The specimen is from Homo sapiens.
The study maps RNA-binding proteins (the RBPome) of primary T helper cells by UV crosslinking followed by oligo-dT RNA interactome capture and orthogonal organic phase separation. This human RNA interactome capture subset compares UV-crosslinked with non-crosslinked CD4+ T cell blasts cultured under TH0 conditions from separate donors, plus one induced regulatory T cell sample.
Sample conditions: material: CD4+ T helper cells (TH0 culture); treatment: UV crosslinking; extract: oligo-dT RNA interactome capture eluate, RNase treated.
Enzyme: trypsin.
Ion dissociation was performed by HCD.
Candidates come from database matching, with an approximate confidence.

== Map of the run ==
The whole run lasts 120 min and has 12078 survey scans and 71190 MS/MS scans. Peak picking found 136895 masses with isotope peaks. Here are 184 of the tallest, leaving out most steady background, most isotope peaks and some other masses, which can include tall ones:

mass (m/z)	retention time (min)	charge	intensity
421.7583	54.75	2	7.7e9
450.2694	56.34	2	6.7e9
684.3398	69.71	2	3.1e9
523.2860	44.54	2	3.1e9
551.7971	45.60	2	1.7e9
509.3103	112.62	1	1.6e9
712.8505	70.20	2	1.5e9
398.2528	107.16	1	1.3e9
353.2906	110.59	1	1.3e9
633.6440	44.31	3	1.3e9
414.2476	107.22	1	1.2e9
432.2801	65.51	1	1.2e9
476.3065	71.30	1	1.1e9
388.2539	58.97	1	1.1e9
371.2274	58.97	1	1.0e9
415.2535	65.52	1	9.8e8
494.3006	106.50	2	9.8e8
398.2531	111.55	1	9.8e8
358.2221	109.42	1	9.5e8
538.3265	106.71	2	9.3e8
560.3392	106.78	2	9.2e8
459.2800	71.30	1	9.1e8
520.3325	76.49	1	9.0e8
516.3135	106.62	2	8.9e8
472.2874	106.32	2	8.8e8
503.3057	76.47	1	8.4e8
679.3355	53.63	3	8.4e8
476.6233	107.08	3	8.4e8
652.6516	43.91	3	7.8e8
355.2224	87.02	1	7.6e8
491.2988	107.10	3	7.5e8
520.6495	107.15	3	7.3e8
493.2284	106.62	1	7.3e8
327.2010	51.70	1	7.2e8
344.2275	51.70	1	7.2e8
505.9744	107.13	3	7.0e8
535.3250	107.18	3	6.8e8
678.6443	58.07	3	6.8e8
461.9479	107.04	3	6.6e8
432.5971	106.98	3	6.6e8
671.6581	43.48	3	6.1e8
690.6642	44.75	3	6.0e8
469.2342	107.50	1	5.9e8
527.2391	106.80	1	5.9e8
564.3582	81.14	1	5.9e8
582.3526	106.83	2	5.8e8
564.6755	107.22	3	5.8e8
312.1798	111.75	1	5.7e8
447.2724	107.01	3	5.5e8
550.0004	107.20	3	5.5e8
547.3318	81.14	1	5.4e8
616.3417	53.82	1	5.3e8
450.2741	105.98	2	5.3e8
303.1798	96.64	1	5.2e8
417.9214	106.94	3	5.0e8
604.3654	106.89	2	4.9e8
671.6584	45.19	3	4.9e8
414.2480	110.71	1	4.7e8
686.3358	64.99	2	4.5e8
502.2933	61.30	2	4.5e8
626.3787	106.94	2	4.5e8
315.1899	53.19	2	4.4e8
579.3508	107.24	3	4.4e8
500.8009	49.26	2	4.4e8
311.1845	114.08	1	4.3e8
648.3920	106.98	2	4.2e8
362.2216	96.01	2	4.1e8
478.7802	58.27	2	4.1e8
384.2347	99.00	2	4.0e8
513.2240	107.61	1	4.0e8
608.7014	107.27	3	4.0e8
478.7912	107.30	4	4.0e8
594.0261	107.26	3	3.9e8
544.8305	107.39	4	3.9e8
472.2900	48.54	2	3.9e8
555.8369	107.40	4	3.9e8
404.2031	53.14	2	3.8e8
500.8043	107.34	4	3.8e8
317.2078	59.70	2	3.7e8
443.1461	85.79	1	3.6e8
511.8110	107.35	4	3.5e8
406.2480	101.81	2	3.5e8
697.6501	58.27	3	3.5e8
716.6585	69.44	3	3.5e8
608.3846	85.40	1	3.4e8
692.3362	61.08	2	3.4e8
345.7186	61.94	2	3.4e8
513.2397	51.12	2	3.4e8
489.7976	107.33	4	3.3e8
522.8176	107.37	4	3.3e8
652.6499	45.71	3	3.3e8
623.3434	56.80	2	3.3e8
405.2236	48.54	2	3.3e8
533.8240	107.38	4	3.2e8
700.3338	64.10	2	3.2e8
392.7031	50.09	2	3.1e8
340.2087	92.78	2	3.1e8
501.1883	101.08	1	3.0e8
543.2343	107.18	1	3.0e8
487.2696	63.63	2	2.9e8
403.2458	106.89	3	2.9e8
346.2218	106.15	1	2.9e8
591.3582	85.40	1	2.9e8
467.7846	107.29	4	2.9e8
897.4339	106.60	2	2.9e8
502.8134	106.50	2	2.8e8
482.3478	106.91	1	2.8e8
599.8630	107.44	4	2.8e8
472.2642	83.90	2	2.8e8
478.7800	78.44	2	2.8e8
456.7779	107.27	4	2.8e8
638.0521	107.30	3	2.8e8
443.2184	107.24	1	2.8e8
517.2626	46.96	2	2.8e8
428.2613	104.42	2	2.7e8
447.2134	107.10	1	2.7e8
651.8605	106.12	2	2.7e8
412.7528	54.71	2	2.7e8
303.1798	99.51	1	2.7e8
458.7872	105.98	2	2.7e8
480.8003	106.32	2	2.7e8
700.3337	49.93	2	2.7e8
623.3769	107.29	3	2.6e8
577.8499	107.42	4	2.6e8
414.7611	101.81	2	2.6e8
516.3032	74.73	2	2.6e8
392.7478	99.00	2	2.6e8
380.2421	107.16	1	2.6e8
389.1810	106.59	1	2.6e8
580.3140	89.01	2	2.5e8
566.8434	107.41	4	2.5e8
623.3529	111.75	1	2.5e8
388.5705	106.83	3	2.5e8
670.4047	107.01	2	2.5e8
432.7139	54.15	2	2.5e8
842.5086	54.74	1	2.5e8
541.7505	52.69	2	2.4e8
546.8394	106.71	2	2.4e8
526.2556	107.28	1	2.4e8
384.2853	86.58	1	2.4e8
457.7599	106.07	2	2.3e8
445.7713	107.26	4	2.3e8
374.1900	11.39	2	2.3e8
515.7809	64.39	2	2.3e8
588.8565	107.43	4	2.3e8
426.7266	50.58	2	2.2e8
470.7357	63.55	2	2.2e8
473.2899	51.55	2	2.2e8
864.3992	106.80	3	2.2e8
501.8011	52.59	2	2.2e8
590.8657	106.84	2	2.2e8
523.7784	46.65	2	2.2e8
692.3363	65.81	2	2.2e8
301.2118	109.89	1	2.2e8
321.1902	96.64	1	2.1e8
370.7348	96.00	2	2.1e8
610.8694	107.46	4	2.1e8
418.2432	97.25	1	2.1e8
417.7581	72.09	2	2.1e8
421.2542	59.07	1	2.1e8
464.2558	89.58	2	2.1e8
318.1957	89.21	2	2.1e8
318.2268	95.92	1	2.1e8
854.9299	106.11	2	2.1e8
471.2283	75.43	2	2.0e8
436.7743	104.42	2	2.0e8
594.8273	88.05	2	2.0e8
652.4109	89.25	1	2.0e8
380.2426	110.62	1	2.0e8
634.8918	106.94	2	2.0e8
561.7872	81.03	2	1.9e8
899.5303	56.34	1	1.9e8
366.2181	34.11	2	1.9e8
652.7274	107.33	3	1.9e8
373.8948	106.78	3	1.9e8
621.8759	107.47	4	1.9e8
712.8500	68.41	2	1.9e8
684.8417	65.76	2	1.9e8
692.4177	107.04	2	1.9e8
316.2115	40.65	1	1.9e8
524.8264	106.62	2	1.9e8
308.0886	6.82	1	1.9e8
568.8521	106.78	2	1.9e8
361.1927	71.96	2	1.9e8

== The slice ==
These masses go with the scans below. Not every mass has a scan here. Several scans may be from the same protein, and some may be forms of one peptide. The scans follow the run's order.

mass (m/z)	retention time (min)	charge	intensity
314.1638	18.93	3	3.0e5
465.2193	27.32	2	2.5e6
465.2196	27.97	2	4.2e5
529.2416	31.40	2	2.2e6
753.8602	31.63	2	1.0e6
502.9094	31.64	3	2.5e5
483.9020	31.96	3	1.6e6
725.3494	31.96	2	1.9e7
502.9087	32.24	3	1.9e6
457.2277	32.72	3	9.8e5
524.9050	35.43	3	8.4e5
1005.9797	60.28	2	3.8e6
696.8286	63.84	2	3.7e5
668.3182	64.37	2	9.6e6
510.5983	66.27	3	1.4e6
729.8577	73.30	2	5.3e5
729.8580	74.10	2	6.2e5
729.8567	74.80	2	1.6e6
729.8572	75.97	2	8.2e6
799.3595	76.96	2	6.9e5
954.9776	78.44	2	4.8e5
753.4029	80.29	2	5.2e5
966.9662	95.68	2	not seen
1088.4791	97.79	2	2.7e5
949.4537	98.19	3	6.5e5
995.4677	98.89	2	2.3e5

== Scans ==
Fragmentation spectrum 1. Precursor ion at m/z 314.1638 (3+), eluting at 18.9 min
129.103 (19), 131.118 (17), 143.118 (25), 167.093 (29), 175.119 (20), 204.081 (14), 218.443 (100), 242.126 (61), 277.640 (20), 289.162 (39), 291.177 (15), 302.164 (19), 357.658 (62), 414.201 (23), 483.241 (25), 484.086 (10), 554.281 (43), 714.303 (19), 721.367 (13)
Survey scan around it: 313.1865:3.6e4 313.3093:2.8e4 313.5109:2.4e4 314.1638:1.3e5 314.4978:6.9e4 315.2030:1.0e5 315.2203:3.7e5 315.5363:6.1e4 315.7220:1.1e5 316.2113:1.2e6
Fragment assignments:
175.119	y1
289.162	y3
483.241	y4
242.126	y4 2+
554.281	y5
277.640	y5 2+
714.303	y6
357.658	y6 2+
414.201	y7 2+
Peptide matches:
#1 ILC(+57.02)AH(+57.02)GGR	75%
Protein: Zinc finger CCCH-type antiviral protein 1 (ZC3HAV1, Q7Z2W4), if the peptide is right

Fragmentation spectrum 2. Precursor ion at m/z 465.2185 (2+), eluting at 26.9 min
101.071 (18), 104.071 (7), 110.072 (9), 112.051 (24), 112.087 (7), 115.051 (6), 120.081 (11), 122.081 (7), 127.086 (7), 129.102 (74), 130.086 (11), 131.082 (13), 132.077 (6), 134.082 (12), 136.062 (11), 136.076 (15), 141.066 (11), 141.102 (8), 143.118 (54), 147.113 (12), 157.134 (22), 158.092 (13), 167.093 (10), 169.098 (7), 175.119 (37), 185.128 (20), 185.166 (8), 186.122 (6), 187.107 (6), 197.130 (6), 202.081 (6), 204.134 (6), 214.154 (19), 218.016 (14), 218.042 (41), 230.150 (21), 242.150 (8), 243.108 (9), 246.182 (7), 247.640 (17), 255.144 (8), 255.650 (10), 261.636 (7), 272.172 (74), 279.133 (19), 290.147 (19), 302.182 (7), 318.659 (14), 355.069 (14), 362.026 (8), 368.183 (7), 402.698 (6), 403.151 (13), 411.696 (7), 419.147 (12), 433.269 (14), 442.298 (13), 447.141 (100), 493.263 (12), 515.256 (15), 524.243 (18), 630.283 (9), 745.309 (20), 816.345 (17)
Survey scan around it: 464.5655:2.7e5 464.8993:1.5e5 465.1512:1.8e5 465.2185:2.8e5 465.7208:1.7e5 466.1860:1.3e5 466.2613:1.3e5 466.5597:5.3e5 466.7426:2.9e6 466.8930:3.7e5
Fragment assignments:
175.119	y1
272.172	y2
515.256	y4
630.283	y5
745.309	y6
816.345	y7
185.128	b2
158.092	y1-NH3
255.144	y2-NH3
157.134	a2
112.087	immonium R-NH3
Peptide matches:
#1 IADDAD(+57.02)PR	70%
Protein: Zinc finger CCCH-type antiviral protein 1 (ZC3HAV1, Q7Z2W4), if the peptide is right

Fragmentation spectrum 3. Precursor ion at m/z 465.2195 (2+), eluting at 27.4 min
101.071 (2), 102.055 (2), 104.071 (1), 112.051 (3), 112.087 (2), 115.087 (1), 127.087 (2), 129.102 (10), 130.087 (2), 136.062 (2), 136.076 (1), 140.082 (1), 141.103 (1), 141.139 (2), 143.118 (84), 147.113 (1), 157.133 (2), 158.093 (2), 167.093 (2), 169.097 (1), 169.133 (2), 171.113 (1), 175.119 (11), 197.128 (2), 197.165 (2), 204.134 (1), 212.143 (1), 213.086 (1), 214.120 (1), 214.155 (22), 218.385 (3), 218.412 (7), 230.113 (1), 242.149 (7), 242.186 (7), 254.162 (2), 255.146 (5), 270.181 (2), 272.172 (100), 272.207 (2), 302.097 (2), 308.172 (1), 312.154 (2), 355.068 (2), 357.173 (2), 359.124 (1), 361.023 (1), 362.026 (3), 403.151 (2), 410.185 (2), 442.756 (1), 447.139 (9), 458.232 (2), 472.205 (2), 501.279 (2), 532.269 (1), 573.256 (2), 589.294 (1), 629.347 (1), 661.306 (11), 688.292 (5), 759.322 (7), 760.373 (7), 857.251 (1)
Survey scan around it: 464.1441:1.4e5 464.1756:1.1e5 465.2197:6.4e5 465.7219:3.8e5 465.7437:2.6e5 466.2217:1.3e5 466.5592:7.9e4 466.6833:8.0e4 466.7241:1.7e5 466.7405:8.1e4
Fragment assignments:
175.119	y1
272.172	y2
458.232	y4
573.256	y5
688.292	y6
759.322	y7
171.113	b1
242.149	b2
357.173	b3
472.205	b4
158.093	y1-NH3
254.162	y2-H2O
255.146	y2-NH3
143.118	a1
214.155	a2
213.086	internal-DP
302.097	internal-ADD
112.087	immonium R-NH3
Peptide matches:
#1 (+57.02)-IADDADPR	90%
Protein: Zinc finger CCCH-type antiviral protein 1 (ZC3HAV1, Q7Z2W4)

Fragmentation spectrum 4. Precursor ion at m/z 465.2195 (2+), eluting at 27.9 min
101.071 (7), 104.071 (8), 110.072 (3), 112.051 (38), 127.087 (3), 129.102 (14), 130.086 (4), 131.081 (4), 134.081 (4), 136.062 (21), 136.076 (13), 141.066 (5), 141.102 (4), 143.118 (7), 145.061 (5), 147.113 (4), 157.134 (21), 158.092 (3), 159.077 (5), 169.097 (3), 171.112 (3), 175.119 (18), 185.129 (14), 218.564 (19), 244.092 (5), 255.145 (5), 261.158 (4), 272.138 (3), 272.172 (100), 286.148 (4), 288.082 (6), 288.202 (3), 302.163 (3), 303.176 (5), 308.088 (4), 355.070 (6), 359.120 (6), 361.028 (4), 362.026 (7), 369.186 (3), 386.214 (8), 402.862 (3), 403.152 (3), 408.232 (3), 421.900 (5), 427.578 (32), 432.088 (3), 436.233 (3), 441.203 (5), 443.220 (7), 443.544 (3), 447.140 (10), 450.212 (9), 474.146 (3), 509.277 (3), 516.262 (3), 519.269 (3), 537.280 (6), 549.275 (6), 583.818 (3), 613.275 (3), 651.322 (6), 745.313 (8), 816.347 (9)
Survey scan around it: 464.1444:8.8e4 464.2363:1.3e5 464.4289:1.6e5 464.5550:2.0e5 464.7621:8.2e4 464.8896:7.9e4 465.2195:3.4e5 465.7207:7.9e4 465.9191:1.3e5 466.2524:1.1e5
Fragment assignments:
175.119	y1
272.172	y2
745.313	y6
816.347	y7
185.129	b2
158.092	y1-NH3
255.145	y2-NH3
369.186	y3-H2O
157.134	a2
359.120	internal-AD(+57.02)D
474.146	internal-D(+57.02)DAD
Peptide matches:
#1 IAD(+57.02)DADPR	20%
#2 IADD(+57.02)ADPR	20%
#3 IADDAD(+57.02)PR	5%
Positional isomers that this scan does not fully resolve.
Protein: Zinc finger CCCH-type antiviral protein 1 (ZC3HAV1, Q7Z2W4), if the peptide is right

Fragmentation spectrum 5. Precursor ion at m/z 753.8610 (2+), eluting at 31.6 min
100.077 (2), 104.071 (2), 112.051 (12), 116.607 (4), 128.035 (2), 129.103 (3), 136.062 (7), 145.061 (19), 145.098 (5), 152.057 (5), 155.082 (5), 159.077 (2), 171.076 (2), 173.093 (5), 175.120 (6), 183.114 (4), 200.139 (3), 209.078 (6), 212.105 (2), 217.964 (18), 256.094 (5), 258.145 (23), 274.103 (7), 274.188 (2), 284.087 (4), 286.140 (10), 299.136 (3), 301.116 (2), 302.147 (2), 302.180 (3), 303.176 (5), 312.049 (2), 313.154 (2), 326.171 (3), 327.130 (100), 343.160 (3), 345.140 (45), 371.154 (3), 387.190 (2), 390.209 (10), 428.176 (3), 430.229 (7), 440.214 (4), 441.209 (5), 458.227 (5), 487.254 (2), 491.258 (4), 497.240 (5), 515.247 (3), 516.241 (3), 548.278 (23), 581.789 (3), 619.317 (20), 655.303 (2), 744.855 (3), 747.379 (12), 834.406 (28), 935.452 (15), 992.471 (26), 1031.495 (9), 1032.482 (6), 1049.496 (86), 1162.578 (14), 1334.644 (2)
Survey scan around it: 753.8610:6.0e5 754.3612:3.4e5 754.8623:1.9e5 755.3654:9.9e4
Fragment assignments:
175.120	y1
303.176	y2
390.209	y3
491.258	y4
548.278	y5
619.317	y6
747.379	y7
834.406	y8
935.452	y9
992.471	y10
1049.496	y11
1162.578	y12
581.789	y12 2+
1334.644	y13
173.093	b2
345.140	b3
458.227	b4
515.247	b5
1031.495	y11-H2O
1032.482	y11-NH3
516.241	y11-H2O 2+
155.082	b2-H2O
327.130	b3-H2O
440.214	b4-H2O
497.240	b5-H2O
655.303	b7-H2O
145.098	a2
430.229	a4
487.254	a5
744.855	parent-H2O 2+
159.077	internal-GT
256.094	internal-TD(+57.02)-H2O
258.145	internal-D(+57.02)L-CO
274.103	internal-TD(+57.02)
286.140	internal-D(+57.02)L
343.160	internal-D(+57.02)LG
387.190	internal-TD(+57.02)L
Peptide matches:
#1 ATD(+57.02)LGGTSQAGTSQR	90%
Protein: Zinc finger CCCH-type antiviral protein 1 (ZC3HAV1, Q7Z2W4)

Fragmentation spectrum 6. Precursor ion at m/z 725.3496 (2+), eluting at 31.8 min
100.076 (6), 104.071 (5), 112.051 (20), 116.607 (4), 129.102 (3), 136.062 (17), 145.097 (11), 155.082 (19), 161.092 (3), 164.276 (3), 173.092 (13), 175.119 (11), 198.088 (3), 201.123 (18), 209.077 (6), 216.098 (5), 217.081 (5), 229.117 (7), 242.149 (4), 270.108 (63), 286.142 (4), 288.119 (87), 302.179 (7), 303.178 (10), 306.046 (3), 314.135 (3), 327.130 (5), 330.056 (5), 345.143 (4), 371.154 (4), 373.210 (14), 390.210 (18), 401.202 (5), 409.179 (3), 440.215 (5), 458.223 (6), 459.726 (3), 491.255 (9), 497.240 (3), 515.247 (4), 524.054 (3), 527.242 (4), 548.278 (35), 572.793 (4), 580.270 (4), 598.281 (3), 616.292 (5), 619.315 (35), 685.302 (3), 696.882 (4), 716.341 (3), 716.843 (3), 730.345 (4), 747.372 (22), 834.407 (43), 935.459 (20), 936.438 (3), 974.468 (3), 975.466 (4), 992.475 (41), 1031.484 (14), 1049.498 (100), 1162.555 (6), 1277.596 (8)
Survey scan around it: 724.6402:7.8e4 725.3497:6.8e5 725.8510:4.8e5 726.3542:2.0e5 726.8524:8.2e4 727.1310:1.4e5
Relative to scan 5, this peptide measures about 57.02 Da lighter. Shared peaks include scan 5's y4, y5, y6, y7, y8, y9, y10 and y11. Moved by the same mass: scan 5's b3 to 288.119, b4 to 401.202, b5 to 458.223, y13 to 1277.596.
Fragment assignments:
175.119	y1
303.178	y2
390.210	y3
491.255	y4
548.278	y5
619.315	y6
747.372	y7
834.407	y8
935.459	y9
992.475	y10
1049.498	y11
1277.596	y13
173.092	b2
288.119	b3
401.202	b4
458.223	b5
515.247	b6
616.292	b7
730.345	y7-NH3
974.468	y10-H2O
1031.484	y11-H2O
572.793	y12-H2O 2+
155.082	b2-H2O
270.108	b3-H2O
440.215	b5-H2O
497.240	b6-H2O
598.281	b7-H2O
145.097	a2
373.210	a4
716.341	parent-H2O 2+
716.843	parent-NH3 2+
198.088	internal-SQ-H2O
201.123	internal-DL-CO
216.098	internal-SQ
217.081	internal-TD
229.117	internal-DL
975.466	y10-H2O iso1
Peptide matches:
#1 ATDLGGTSQAGTSQR	99%
Protein: Zinc finger CCCH-type antiviral protein 1 (ZC3HAV1, Q7Z2W4)

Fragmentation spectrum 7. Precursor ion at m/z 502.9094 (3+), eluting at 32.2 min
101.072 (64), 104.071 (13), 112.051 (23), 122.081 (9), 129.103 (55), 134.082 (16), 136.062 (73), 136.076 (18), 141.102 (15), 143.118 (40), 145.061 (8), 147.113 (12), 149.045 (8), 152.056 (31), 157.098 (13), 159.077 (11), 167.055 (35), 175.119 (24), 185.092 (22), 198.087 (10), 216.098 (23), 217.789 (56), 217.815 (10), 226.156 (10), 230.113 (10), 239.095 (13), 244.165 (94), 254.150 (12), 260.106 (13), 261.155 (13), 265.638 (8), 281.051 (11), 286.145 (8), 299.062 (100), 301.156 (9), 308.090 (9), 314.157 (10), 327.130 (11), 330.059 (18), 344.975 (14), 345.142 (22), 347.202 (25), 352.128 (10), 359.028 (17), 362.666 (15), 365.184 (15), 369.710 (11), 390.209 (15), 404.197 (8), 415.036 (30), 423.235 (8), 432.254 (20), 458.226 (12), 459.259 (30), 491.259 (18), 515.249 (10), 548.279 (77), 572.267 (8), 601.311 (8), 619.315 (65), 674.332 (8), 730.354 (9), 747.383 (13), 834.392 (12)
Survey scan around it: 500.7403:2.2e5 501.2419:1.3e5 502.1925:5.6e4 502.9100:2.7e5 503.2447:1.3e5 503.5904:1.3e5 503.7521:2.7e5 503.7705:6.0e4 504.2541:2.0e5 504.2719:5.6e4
The same neutral mass as scan 5, in a different charge state. A modification may sit on another residue here, which would move the fragments between the two sites. The peaks in common include scan 5's b5, y1, y3, y4, y5, y6, y7 and y8.
Fragment assignments:
175.119	y1
390.209	y3
491.259	y4
548.279	y5
619.315	y6
747.383	y7
834.392	y8
230.113	b2
345.142	b3
458.226	b4
515.249	b5
572.267	b6
286.145	y2-NH3
265.638	y5-H2O 2+
601.311	y6-H2O
301.156	y6-H2O 2+
730.354	y7-NH3
365.184	y7-H2O 2+
327.130	b3-H2O
101.072	a1
198.087	internal-GGT-H2O
216.098	internal-GGT
Peptide matches:
#1 (+57.02)-ATDLGGTSQAGTSQR	70%
Protein: Zinc finger CCCH-type antiviral protein 1 (ZC3HAV1, Q7Z2W4), if the peptide is right

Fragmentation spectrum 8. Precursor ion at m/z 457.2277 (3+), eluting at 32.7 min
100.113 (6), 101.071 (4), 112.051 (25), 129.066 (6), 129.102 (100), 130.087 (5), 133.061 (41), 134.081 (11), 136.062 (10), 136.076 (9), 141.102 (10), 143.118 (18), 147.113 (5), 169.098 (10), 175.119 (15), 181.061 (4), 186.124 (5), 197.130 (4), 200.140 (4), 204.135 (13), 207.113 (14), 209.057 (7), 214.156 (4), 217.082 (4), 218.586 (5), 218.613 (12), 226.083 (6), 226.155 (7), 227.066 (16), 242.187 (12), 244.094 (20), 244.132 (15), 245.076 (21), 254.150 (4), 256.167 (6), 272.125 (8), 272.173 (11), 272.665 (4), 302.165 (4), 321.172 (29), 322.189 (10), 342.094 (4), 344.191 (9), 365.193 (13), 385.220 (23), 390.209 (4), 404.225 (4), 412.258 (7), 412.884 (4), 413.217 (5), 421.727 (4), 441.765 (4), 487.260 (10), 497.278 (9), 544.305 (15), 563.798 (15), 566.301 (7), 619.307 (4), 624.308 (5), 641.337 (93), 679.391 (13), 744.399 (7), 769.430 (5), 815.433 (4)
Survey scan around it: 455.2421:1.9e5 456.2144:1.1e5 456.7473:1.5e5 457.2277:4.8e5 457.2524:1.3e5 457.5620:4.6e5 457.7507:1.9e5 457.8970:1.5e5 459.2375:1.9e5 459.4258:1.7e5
Fragment assignments:
175.119	y1
390.209	y3
487.260	y4
244.132	y4 2+
641.337	y6
321.172	y6 2+
769.430	y7
385.220	y7 2+
441.765	y8 2+
563.798	y10 2+
244.094	b2
624.308	y6-NH3
497.278	y9-H2O 2+
619.307	y11-NH3 2+
226.083	b2-H2O
227.066	b2-NH3
342.094	b3-NH3
101.071	immonium Q
Peptide matches:
#1 DQDELKPGPTNR	99%
Protein: Scaffold attachment factor B2 (SAFB2, Q14151)

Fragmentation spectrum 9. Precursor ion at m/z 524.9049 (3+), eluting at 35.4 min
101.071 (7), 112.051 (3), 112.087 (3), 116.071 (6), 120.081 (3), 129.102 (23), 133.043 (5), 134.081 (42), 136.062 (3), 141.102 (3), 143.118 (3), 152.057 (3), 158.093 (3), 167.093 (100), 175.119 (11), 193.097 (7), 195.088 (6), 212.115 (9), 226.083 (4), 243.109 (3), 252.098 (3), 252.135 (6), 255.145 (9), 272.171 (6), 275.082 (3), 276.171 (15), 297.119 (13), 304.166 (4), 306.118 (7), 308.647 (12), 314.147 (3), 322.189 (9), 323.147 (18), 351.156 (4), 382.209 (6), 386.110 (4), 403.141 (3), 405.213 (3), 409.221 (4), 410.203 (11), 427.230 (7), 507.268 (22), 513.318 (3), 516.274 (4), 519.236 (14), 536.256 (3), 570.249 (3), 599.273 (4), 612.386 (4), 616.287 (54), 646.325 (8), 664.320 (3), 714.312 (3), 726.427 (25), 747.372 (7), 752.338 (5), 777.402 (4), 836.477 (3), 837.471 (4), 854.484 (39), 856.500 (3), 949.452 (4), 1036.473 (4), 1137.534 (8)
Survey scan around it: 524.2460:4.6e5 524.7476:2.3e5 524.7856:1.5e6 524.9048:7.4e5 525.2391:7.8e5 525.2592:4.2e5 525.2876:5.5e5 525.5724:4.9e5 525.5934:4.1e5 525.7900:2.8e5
Fragment assignments:
175.119	y1
519.236	y4
616.287	y5
308.647	y5 2+
314.147	b2
427.230	b3
297.119	b2-NH3
409.221	b3-H2O
410.203	b3-NH3
158.093	a1
403.141	internal-C(+57.02)NQ
101.071	immonium Q
112.087	immonium R-NH3
133.043	immonium C(cam)
Peptide matches:
#1 (+57.02)-QQIC(+57.02)NQQPPC(+57.02)SR	25%
Protein: Zinc finger CCCH-type antiviral protein 1 (ZC3HAV1, Q7Z2W4), if the peptide is right

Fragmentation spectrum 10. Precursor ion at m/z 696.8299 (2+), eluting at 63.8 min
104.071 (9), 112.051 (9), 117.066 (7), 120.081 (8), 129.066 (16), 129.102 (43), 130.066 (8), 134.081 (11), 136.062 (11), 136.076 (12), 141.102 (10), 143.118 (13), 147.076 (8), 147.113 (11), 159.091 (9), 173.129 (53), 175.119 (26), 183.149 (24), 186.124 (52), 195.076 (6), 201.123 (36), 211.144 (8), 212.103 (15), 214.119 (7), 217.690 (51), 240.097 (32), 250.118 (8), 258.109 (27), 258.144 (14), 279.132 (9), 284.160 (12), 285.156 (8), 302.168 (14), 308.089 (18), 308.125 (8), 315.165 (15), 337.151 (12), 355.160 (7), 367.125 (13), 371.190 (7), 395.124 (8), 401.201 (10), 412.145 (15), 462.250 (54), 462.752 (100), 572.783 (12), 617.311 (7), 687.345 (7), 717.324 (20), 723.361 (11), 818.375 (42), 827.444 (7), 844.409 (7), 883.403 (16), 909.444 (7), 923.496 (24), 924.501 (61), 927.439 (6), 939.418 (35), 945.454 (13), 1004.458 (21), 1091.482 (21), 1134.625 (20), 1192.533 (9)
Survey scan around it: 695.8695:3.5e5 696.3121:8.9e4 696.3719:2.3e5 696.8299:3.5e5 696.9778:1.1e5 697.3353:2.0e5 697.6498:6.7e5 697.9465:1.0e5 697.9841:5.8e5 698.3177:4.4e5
Fragment assignments:
175.119	y1
717.324	y6
818.375	y7
1004.458	y8
1091.482	y9
1192.533	y10
201.123	b2
302.168	b3
284.160	b3-H2O
371.190	b4-H2O
173.129	a2
159.091	immonium W
Peptide matches:
#1 SLTSWTND(+57.02)QGAR	70%
Protein: Zinc finger CCCH-type antiviral protein 1 (ZC3HAV1, Q7Z2W4), if the peptide is right

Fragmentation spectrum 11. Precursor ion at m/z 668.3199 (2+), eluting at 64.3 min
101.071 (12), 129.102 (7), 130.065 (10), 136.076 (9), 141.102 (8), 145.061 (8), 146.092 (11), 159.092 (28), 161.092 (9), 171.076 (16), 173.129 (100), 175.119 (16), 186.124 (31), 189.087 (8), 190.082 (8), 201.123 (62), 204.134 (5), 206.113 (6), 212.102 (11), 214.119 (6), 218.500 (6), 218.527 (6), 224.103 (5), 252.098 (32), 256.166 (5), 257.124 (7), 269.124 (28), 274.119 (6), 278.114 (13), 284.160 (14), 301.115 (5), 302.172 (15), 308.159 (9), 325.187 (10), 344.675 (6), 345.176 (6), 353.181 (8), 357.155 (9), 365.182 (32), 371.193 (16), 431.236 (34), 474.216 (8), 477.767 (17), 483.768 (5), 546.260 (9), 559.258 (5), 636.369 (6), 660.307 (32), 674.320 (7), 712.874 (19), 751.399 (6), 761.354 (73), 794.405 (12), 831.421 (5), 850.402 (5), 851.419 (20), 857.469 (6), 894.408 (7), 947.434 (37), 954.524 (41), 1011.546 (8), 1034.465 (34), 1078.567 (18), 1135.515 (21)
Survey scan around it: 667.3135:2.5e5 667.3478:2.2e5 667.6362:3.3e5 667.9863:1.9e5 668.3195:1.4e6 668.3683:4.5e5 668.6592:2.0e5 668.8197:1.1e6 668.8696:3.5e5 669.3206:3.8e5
Fragment assignments:
175.119	y1
431.236	y4
546.260	y5
660.307	y6
761.354	y7
947.434	y8
474.216	y8 2+
1034.465	y9
1135.515	y10
201.123	b2
302.172	b3
559.258	y10-H2O 2+
284.160	b3-H2O
371.193	b4-H2O
173.129	a2
161.092	internal-TS-CO
171.076	internal-TS-H2O
189.087	internal-TS
257.124	internal-QGA
274.119	internal-SW
301.115	internal-DQG
101.071	immonium Q
159.092	immonium W
Peptide matches:
#1 SLTSWTNDQGAR	99%
Protein: Zinc finger CCCH-type antiviral protein 1 (ZC3HAV1, Q7Z2W4)

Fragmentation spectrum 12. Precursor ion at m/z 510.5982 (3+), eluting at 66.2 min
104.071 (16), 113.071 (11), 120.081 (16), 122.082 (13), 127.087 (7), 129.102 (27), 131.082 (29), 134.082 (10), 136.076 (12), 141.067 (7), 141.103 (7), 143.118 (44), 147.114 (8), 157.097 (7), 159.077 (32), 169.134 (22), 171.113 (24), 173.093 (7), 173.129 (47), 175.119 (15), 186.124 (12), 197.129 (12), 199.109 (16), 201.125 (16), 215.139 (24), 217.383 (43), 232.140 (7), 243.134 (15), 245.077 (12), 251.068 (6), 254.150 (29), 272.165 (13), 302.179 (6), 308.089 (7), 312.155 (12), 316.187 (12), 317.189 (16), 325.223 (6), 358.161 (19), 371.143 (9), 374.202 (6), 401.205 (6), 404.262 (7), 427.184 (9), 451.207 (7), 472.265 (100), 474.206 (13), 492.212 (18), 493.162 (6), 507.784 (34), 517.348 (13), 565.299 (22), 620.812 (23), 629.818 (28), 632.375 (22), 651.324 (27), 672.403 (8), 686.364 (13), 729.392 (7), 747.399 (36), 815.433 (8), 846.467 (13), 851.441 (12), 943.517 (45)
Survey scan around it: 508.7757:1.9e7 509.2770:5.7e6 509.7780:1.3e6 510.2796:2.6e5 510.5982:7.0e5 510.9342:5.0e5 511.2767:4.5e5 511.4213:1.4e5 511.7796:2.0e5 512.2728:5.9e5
Fragment assignments:
147.114	y1
404.262	y3
517.348	y4
632.375	y5
747.399	y6
374.202	y6 2+
846.467	y7
943.517	y8
472.265	y8 2+
507.784	y9 2+
565.299	y10 2+
629.818	y11 2+
686.364	y12 2+
159.077	b2
272.165	b3
401.205	b4
129.102	y1-H2O
729.392	y6-H2O
620.812	y11-H2O 2+
141.067	b2-H2O
254.150	b3-H2O
131.082	a2
169.134	internal-PV-CO
173.129	internal-SL-CO
197.129	internal-PV
201.125	internal-SL
215.139	internal-LT
243.134	internal-LE
245.077	internal-ED
312.155	internal-PVD
358.161	internal-LED
427.184	internal-PVDD
Peptide matches:
#1 ASLEDAPVDDLTRK	99%
Protein: Zinc finger CCCH-type antiviral protein 1 (ZC3HAV1, Q7Z2W4)

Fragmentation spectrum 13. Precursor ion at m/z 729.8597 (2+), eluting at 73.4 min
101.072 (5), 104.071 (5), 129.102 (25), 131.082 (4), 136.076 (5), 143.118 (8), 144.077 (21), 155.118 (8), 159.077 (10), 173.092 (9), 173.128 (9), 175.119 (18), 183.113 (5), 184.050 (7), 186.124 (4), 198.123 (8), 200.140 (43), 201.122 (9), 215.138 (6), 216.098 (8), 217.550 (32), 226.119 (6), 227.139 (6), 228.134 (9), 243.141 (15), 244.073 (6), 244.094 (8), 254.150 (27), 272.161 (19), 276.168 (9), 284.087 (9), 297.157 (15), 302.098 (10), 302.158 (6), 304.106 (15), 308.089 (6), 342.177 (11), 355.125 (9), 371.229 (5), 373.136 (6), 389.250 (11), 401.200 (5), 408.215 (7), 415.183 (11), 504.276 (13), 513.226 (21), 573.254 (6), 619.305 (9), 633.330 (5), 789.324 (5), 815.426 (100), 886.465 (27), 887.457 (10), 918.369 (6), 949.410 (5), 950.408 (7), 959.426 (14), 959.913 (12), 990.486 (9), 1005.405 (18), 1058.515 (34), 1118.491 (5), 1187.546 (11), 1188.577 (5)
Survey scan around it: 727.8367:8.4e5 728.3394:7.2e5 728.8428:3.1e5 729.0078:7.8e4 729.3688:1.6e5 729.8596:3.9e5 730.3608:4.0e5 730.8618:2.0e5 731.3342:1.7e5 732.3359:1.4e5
Compared with scan 12, this peptide measures about 71.07 Da lighter. Shared peaks include that scan's b2, b3 and b4.
Fragment assignments:
175.119	y1
276.168	y2
389.250	y3
504.276	y4
619.305	y5
815.426	y7
408.215	y7 2+
886.465	y8
1058.515	y9
1187.546	y10
159.077	b2
272.161	b3
401.200	b4
573.254	b5
254.150	b3-H2O
131.082	a2
355.125	internal-ED(+57.02)A-H2O
373.136	internal-ED(+57.02)A
415.183	internal-LED(+57.02)
Peptide matches:
#1 ASLED(+57.02)APVDDLTR	90%
Protein: Zinc finger CCCH-type antiviral protein 1 (ZC3HAV1, Q7Z2W4)

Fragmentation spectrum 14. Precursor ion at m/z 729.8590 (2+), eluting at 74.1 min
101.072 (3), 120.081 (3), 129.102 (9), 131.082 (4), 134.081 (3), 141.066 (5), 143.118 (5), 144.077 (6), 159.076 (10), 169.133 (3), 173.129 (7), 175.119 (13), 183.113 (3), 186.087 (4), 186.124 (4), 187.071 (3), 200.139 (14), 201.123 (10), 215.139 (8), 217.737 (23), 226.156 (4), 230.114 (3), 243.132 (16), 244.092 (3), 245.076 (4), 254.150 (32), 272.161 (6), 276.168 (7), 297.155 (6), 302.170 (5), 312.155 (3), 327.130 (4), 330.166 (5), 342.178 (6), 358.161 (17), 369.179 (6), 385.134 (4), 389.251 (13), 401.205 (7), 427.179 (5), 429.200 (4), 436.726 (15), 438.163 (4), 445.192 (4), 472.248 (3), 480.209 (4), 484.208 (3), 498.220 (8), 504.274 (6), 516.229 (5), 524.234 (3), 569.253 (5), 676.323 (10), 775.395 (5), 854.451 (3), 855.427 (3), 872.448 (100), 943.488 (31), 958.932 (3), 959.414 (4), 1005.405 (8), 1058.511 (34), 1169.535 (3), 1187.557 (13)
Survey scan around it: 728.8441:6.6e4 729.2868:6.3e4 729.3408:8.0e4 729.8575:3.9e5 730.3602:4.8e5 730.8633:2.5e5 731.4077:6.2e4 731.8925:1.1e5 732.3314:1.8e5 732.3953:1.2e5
The same precursor as scan 13. A modification may sit on another residue here, which would move the fragments between the two sites. Recurring here: that scan's b3, b4, y1, y2, y3, y4, y9 and y10.
Fragment assignments:
175.119	y1
276.168	y2
389.251	y3
504.274	y4
676.323	y5
775.395	y6
872.448	y7
436.726	y7 2+
943.488	y8
472.248	y8 2+
1058.511	y9
1187.557	y10
159.076	b2
272.161	b3
401.205	b4
516.229	b5
854.451	y7-H2O
855.427	y7-NH3
1169.535	y10-H2O
141.066	b2-H2O
254.150	b3-H2O
498.220	b5-H2O
569.253	b6-H2O
131.082	a2
173.129	internal-SL-CO
183.113	internal-SL-H2O
187.071	internal-DA
201.123	internal-SL
215.139	internal-LT
243.132	internal-LE
245.076	internal-ED
312.155	internal-SLE-H2O
330.166	internal-SLE
358.161	internal-LED
369.179	internal-PVD(+57.02)
429.200	internal-LEDA
445.192	internal-SLED
484.208	internal-PVD(+57.02)D
Peptide matches:
#1 ASLEDAPVD(+57.02)DLTR	70%
Protein: Zinc finger CCCH-type antiviral protein 1 (ZC3HAV1, Q7Z2W4), if the peptide is right

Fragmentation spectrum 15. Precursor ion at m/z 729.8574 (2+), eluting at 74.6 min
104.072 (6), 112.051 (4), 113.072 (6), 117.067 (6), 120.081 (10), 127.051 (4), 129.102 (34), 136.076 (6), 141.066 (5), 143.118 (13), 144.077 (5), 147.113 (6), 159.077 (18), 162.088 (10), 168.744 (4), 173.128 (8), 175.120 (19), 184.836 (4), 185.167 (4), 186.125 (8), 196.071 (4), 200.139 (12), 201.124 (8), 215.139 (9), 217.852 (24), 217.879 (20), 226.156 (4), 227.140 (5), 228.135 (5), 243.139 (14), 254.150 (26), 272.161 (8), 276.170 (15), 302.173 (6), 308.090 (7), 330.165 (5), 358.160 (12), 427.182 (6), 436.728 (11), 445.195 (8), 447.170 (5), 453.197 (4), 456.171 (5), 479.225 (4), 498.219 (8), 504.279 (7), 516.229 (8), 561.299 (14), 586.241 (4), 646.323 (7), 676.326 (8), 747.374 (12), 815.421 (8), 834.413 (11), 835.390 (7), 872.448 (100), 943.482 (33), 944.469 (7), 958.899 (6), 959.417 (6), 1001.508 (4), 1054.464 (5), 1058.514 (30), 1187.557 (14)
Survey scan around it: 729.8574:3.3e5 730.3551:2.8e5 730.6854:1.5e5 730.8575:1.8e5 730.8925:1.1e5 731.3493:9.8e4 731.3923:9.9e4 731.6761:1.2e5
The same precursor as scan 13. A modification may sit on another residue here, which would move the fragments between the two sites. Shared peaks include that scan's b2, b3, y1, y2, y9 and y10.
Fragment assignments:
175.120	y1
276.170	y2
561.299	y4
676.326	y5
872.448	y7
436.728	y7 2+
943.482	y8
1058.514	y9
1187.557	y10
159.077	b2
272.161	b3
516.229	b5
141.066	b2-H2O
254.150	b3-H2O
498.219	b5-H2O
173.128	internal-SL-CO
201.124	internal-SL
215.139	internal-LT
330.165	internal-SLE
358.160	internal-LED
445.195	internal-SLED
Peptide matches:
#1 ASLEDAPVDD(+57.02)LTR	50%
#2 ASLEDAPVD(+57.02)DLTR	20%
Positional isomers that this scan does not fully resolve.
Protein: Zinc finger CCCH-type antiviral protein 1 (ZC3HAV1, Q7Z2W4), if the peptide is right

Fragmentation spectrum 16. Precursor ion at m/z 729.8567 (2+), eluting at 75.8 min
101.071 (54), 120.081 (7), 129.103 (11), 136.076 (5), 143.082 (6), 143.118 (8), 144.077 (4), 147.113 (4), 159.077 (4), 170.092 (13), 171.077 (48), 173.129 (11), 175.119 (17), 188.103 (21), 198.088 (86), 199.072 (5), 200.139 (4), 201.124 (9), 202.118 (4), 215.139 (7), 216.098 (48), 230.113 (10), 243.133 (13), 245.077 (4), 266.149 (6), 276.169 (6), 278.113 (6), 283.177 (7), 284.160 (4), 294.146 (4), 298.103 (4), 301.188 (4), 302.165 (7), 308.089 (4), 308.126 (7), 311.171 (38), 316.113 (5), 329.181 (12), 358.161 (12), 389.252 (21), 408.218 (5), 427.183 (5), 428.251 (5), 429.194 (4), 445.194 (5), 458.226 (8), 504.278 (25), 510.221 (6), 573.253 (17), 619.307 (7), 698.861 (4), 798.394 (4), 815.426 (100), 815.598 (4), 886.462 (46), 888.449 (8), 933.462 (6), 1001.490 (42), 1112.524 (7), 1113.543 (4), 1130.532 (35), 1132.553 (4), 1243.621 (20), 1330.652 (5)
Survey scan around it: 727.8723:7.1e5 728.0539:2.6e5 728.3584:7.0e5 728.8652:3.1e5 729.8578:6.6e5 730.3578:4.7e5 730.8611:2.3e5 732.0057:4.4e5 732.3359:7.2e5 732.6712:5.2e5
The same precursor as scan 13, but 2 min later. A modification may sit on another residue here, which would move the fragments between the two sites. Recurring here: that scan's y1, y2, y3, y4, y5, y7, y7 2+ and y8.
Fragment assignments:
175.119	y1
276.169	y2
389.252	y3
504.278	y4
619.307	y5
815.426	y7
408.218	y7 2+
886.462	y8
1001.490	y9
1130.532	y10
1243.621	y11
1330.652	y12
216.098	b2
329.181	b3
458.226	b4
573.253	b5
798.394	y7-NH3
1112.524	y10-H2O
198.088	b2-H2O
311.171	b3-H2O
101.071	a1
188.103	a2
301.188	a3
173.129	internal-SL-CO
201.124	internal-SL
215.139	internal-LT
243.133	internal-LE
245.077	internal-ED
298.103	internal-EDA-H2O
316.113	internal-EDA
358.161	internal-LED
427.183	internal-PVDD
445.194	internal-SLED
Peptide matches:
#1 (+57.02)-ASLEDAPVDDLTR	90%
Protein: Zinc finger CCCH-type antiviral protein 1 (ZC3HAV1, Q7Z2W4)

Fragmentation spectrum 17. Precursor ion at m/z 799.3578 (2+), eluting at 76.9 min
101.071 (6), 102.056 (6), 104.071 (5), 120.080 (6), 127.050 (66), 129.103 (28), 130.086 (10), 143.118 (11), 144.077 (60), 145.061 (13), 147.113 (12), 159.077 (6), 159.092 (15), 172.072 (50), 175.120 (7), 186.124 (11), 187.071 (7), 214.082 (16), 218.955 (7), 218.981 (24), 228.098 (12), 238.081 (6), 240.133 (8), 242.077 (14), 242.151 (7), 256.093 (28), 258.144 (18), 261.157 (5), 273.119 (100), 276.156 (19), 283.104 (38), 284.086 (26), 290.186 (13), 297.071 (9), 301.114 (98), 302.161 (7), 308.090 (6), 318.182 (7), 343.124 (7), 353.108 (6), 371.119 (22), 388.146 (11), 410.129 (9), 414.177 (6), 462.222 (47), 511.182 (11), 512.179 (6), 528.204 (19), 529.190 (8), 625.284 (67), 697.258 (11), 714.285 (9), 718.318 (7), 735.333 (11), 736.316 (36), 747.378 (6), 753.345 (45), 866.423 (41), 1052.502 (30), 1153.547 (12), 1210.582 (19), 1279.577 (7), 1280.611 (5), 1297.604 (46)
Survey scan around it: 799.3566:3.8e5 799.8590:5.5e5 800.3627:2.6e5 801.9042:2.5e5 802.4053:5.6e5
Fragment assignments:
147.113	y1
276.156	y2
462.222	y4
625.284	y5
753.345	y6
866.423	y7
1052.502	y8
1153.547	y9
1210.582	y10
1297.604	y11
172.072	b1
301.114	b2
388.146	b3
129.103	y1-H2O
130.086	y1-NH3
258.144	y2-H2O
735.333	y6-H2O
736.316	y6-NH3
1279.577	y11-H2O
283.104	b2-H2O
284.086	b2-NH3
371.119	b3-NH3
528.204	b5-H2O
529.190	b5-NH3
714.285	b6-H2O
144.077	a1
273.119	a2
127.050	internal-SG-H2O
145.061	internal-SG
159.077	internal-GT
187.071	internal-GE
242.151	internal-IQ
101.071	immonium Q
102.056	immonium E
159.092	immonium W
Peptide matches:
#1 (+57.02)-NESGTWIQYGEEK	45%
#2 NE(+57.02)SGTWIQYGEEK	35%
Positional isomers that this scan does not fully resolve.
Protein: Zinc finger CCCH-type antiviral protein 1 (ZC3HAV1, Q7Z2W4), if the peptide is right

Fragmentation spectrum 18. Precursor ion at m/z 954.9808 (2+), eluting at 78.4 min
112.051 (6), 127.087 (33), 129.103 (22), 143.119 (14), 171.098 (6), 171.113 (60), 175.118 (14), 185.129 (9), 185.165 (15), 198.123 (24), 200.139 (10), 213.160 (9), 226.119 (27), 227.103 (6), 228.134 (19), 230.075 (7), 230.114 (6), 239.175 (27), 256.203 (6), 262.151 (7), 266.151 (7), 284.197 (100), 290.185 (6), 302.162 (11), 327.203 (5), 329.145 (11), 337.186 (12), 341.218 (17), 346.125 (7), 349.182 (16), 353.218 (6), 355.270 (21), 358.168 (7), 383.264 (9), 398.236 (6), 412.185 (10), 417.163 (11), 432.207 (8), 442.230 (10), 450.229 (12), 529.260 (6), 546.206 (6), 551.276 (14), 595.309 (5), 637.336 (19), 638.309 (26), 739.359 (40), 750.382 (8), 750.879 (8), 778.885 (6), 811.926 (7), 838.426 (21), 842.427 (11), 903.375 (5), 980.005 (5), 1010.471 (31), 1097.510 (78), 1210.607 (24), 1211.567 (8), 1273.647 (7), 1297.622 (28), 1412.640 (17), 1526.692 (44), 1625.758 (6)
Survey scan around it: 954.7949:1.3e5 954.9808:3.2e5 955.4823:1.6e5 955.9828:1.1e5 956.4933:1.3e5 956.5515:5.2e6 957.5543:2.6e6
Fragment assignments:
175.118	y1
262.151	y2
349.182	y3
450.229	y4
551.276	y5
638.309	y6
739.359	y7
838.426	y8
1010.471	y9
1097.510	y10
1210.607	y11
1297.622	y12
1412.640	y13
1526.692	y14
1625.758	y15
171.113	b2
284.197	b3
383.264	b4
595.309	b6-NH3
143.119	a2
256.203	a3
355.270	a4
185.129	internal-AL
185.165	internal-LV-CO
213.160	internal-LV
230.075	internal-ND
327.203	internal-LVN
329.145	internal-VND
398.236	internal-ALVN
442.230	internal-LVND
Peptide matches:
#1 VALVNDSLSD(+57.02)VTSTTSSR	90%
Protein: Zinc finger CCCH-type antiviral protein 1 (ZC3HAV1, Q7Z2W4)

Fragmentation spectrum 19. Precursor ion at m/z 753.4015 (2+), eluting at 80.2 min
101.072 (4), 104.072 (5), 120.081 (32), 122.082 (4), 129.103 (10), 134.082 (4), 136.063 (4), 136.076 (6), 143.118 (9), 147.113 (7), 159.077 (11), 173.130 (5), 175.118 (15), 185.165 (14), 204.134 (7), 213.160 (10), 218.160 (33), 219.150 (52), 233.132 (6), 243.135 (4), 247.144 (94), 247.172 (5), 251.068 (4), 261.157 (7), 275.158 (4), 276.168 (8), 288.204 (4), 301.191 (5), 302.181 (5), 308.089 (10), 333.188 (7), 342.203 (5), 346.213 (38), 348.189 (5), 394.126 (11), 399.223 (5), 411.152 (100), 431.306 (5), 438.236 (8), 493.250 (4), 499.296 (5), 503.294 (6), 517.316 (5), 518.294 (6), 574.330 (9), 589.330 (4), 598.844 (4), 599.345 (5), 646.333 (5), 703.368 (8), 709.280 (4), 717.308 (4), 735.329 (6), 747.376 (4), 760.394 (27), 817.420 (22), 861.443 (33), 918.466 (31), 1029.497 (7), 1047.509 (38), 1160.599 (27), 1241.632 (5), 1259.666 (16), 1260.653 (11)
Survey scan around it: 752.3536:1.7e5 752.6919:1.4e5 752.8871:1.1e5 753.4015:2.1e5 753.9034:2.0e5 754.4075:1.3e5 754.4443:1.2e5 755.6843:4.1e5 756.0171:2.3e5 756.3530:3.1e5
Fragment assignments: nothing assigned
Peptide matches: no reliable match

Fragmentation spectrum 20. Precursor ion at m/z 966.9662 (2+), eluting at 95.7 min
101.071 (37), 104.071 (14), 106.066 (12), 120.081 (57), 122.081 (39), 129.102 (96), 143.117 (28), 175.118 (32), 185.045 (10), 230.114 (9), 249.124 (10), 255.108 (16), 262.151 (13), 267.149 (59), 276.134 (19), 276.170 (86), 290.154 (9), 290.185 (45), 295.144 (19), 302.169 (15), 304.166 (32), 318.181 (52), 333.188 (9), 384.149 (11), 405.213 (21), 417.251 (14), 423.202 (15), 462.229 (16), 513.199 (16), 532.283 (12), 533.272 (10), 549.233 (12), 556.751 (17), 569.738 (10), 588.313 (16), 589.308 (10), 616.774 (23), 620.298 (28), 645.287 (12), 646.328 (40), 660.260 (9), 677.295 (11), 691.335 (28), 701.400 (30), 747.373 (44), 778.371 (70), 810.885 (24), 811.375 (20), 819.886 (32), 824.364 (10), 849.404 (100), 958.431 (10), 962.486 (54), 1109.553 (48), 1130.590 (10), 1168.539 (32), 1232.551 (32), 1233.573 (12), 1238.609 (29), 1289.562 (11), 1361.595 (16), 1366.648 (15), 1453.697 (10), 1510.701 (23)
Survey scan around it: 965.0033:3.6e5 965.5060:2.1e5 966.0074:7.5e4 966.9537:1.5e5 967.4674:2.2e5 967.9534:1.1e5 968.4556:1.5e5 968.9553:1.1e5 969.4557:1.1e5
Fragment assignments:
175.118	y1
304.166	y2
462.229	y4
533.272	y5
620.298	y6
691.335	y7
778.371	y8
849.404	y9
962.486	y10
1109.553	y11
1238.609	y12
1366.648	y13
1453.697	y14
1510.701	y15
819.886	y16 2+
295.144	b2
423.202	b3
824.364	b7
810.885	y16-H2O 2+
811.375	y16-NH3 2+
677.295	b6-H2O
267.149	a2
958.431	parent-NH3 2+
230.114	internal-ASA
276.134	internal-FQ
101.071	immonium Q
120.081	immonium F
Peptide matches:
#1 FFQGSQEFLASASASAER	90%
Protein: Zinc finger CCCH-type antiviral protein 1 (ZC3HAV1, Q7Z2W4)

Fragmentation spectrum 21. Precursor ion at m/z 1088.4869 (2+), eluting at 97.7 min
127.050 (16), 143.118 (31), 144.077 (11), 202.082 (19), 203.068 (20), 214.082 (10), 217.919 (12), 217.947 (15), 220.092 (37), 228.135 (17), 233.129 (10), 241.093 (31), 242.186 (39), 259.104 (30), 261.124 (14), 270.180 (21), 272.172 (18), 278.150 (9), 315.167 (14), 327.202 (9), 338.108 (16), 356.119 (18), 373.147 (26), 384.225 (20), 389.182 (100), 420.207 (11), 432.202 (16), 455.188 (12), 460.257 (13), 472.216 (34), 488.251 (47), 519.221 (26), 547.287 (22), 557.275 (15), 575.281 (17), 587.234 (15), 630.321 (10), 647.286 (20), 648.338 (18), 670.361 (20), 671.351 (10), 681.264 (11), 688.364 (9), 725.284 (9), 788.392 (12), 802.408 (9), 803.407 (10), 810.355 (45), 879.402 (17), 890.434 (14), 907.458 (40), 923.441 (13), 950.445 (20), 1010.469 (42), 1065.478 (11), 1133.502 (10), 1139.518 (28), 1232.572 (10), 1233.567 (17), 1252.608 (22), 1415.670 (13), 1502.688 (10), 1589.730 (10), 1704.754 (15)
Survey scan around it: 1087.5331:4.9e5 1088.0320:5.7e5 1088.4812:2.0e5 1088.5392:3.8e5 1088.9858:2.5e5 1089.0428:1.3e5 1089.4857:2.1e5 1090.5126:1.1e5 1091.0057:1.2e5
Fragment assignments:
272.172	y2
432.202	y3
647.286	y5
810.355	y6
923.441	y7
1010.469	y8
1139.518	y9
1252.608	y10
1415.670	y11
1502.688	y12
1589.730	y13
1704.754	y14
259.104	b2
373.147	b3
472.216	b4
241.093	b2-H2O
356.119	b3-NH3
455.188	b4-NH3
144.077	a1
Peptide matches:
#1 (+57.02)-NSNVDSSYLESLYQSC(+57.02)PR	65%
Protein: Zinc finger CCCH-type antiviral protein 1 (ZC3HAV1, Q7Z2W4), if the peptide is right

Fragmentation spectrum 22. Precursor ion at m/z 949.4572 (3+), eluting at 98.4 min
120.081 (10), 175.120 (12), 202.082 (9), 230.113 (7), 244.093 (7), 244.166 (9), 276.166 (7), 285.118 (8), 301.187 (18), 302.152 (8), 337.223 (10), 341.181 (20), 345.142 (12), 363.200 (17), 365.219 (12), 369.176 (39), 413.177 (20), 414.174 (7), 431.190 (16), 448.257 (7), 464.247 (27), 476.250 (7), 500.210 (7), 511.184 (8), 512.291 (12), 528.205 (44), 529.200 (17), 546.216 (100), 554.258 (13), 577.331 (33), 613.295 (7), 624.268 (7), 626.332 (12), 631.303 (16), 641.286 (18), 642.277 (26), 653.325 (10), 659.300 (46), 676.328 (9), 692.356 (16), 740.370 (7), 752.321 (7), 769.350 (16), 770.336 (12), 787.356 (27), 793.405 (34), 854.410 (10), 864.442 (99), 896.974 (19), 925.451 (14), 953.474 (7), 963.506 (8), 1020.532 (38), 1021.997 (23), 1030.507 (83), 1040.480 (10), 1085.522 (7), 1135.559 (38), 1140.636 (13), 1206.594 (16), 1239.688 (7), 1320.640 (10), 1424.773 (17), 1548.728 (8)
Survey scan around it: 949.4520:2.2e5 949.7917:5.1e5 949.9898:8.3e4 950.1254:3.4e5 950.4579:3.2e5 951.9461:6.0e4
Fragment assignments:
175.120	y1
276.166	y2
363.200	y3
464.247	y4
577.331	y5
692.356	y6
793.405	y7
864.442	y8
963.506	y9
1020.532	y10
1135.559	y11
1206.594	y12
1320.640	y13
1548.728	y15
953.474	y18 2+
1030.507	y20 2+
202.082	b2
431.190	b4
546.216	b5
659.300	b6
787.356	b7
1021.997	y20-NH3 2+
1085.522	y21-H2O 2+
285.118	b3-H2O
413.177	b4-H2O
528.205	b5-H2O
641.286	b6-H2O
642.277	b6-NH3
769.350	b7-H2O
770.336	b7-NH3
631.303	a6
230.113	internal-TQ
244.093	internal-QD
345.142	internal-TQD
365.219	internal-PGPL
414.174	internal-NNNA
512.291	internal-PGPLF
626.332	internal-PGPLFN
120.081	immonium F
Peptide matches:
#1 (+57.02)-SGTQDIQPGPLFNNNADGVATDITSTR	75%
Protein: Zinc finger CCCH-type antiviral protein 1 (ZC3HAV1, Q7Z2W4), if the peptide is right

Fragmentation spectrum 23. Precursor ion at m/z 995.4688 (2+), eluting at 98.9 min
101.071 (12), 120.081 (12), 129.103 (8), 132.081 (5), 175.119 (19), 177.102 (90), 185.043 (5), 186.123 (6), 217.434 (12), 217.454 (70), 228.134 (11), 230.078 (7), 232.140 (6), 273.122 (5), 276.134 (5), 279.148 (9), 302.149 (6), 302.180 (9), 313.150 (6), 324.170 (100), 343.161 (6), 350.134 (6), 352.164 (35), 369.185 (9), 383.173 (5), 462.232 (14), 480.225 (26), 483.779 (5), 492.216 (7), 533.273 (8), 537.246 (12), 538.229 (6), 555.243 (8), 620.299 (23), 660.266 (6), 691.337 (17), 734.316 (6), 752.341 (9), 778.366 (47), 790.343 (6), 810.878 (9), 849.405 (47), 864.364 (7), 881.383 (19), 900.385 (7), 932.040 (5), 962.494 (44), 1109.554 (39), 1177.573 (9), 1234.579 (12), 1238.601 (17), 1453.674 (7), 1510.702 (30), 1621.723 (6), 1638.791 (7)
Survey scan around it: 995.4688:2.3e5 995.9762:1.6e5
Against scan 20, this peptide measures about 57.01 Da heavier. The peaks in common include that scan's y7, y8, y9, y10, y11, y12, y14 and y15. Moved by the same mass: that scan's b7 to 881.383.
Fragment assignments:
175.119	y1
462.232	y4
533.273	y5
620.299	y6
691.337	y7
778.366	y8
849.405	y9
962.494	y10
1109.554	y11
1238.601	y12
1453.674	y14
1510.702	y15
1638.791	y16
352.164	b2
480.225	b3
537.246	b4
752.341	b6
881.383	b7
1621.723	y16-NH3
810.878	y16-H2O 2+
734.316	b6-H2O
864.364	b7-NH3
177.102	a1
324.170	a2
276.134	internal-FQ
101.071	immonium Q
120.081	immonium F
Peptide matches:
#1 (+57.02)-FFQGSQEFLASASASAER	70%
Protein: Zinc finger CCCH-type antiviral protein 1 (ZC3HAV1, Q7Z2W4), if the peptide is right

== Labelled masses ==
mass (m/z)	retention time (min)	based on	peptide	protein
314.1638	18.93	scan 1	ILC(+57.02)AH(+57.02)GGR (uncertain)	ZC3HAV1, if the peptide is right
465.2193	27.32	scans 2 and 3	(+57.02)-IADDADPR	ZC3HAV1
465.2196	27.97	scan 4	IAD(+57.02)DADPR (only a guess)	ZC3HAV1, if the peptide is right
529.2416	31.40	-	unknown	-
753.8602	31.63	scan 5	ATD(+57.02)LGGTSQAGTSQR	ZC3HAV1
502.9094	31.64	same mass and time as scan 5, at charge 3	ATD(+57.02)LGGTSQAGTSQR	ZC3HAV1
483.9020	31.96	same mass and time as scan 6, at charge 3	ATDLGGTSQAGTSQR	ZC3HAV1
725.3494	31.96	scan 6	ATDLGGTSQAGTSQR	ZC3HAV1
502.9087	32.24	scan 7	(+57.02)-ATDLGGTSQAGTSQR (uncertain)	ZC3HAV1, if the peptide is right
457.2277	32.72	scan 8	DQDELKPGPTNR	SAFB2
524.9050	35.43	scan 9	(+57.02)-QQIC(+57.02)NQQPPC(+57.02)SR (only a guess)	ZC3HAV1, if the peptide is right
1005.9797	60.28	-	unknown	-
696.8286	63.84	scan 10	SLTSWTND(+57.02)QGAR (uncertain)	ZC3HAV1, if the peptide is right
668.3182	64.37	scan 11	SLTSWTNDQGAR	ZC3HAV1
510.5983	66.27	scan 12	ASLEDAPVDDLTRK	ZC3HAV1
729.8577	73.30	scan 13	ASLED(+57.02)APVDDLTR	ZC3HAV1
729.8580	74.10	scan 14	ASLEDAPVD(+57.02)DLTR (uncertain)	ZC3HAV1, if the peptide is right
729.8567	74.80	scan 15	ASLEDAPVDD(+57.02)LTR (uncertain)	ZC3HAV1, if the peptide is right
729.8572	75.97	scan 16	(+57.02)-ASLEDAPVDDLTR	ZC3HAV1
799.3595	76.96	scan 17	(+57.02)-NESGTWIQYGEEK (only a guess)	ZC3HAV1, if the peptide is right
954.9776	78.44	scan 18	VALVNDSLSD(+57.02)VTSTTSSR	ZC3HAV1
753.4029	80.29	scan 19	unknown	-
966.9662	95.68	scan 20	FFQGSQEFLASASASAER	ZC3HAV1
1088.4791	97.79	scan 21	(+57.02)-NSNVDSSYLESLYQSC(+57.02)PR (uncertain)	ZC3HAV1, if the peptide is right
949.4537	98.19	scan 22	(+57.02)-SGTQDIQPGPLFNNNADGVATDITSTR (uncertain)	ZC3HAV1, if the peptide is right
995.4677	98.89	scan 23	(+57.02)-FFQGSQEFLASASASAER (uncertain)	ZC3HAV1, if the peptide is right

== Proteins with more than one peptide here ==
- Scans 3, 5, 6, 11, 12, 13, 16, 18 and 20: 7 peptides of Zinc finger CCCH-type antiviral protein 1 (ZC3HAV1, Q7Z2W4). These scans cover residues 253-270, 283-296, 315-329, 361-372 and 478-503 of its 902 residues. Scans 1, 2, 4, 7, 9, 10, 14, 15, 17, 21, 22 and 23 may belong here too.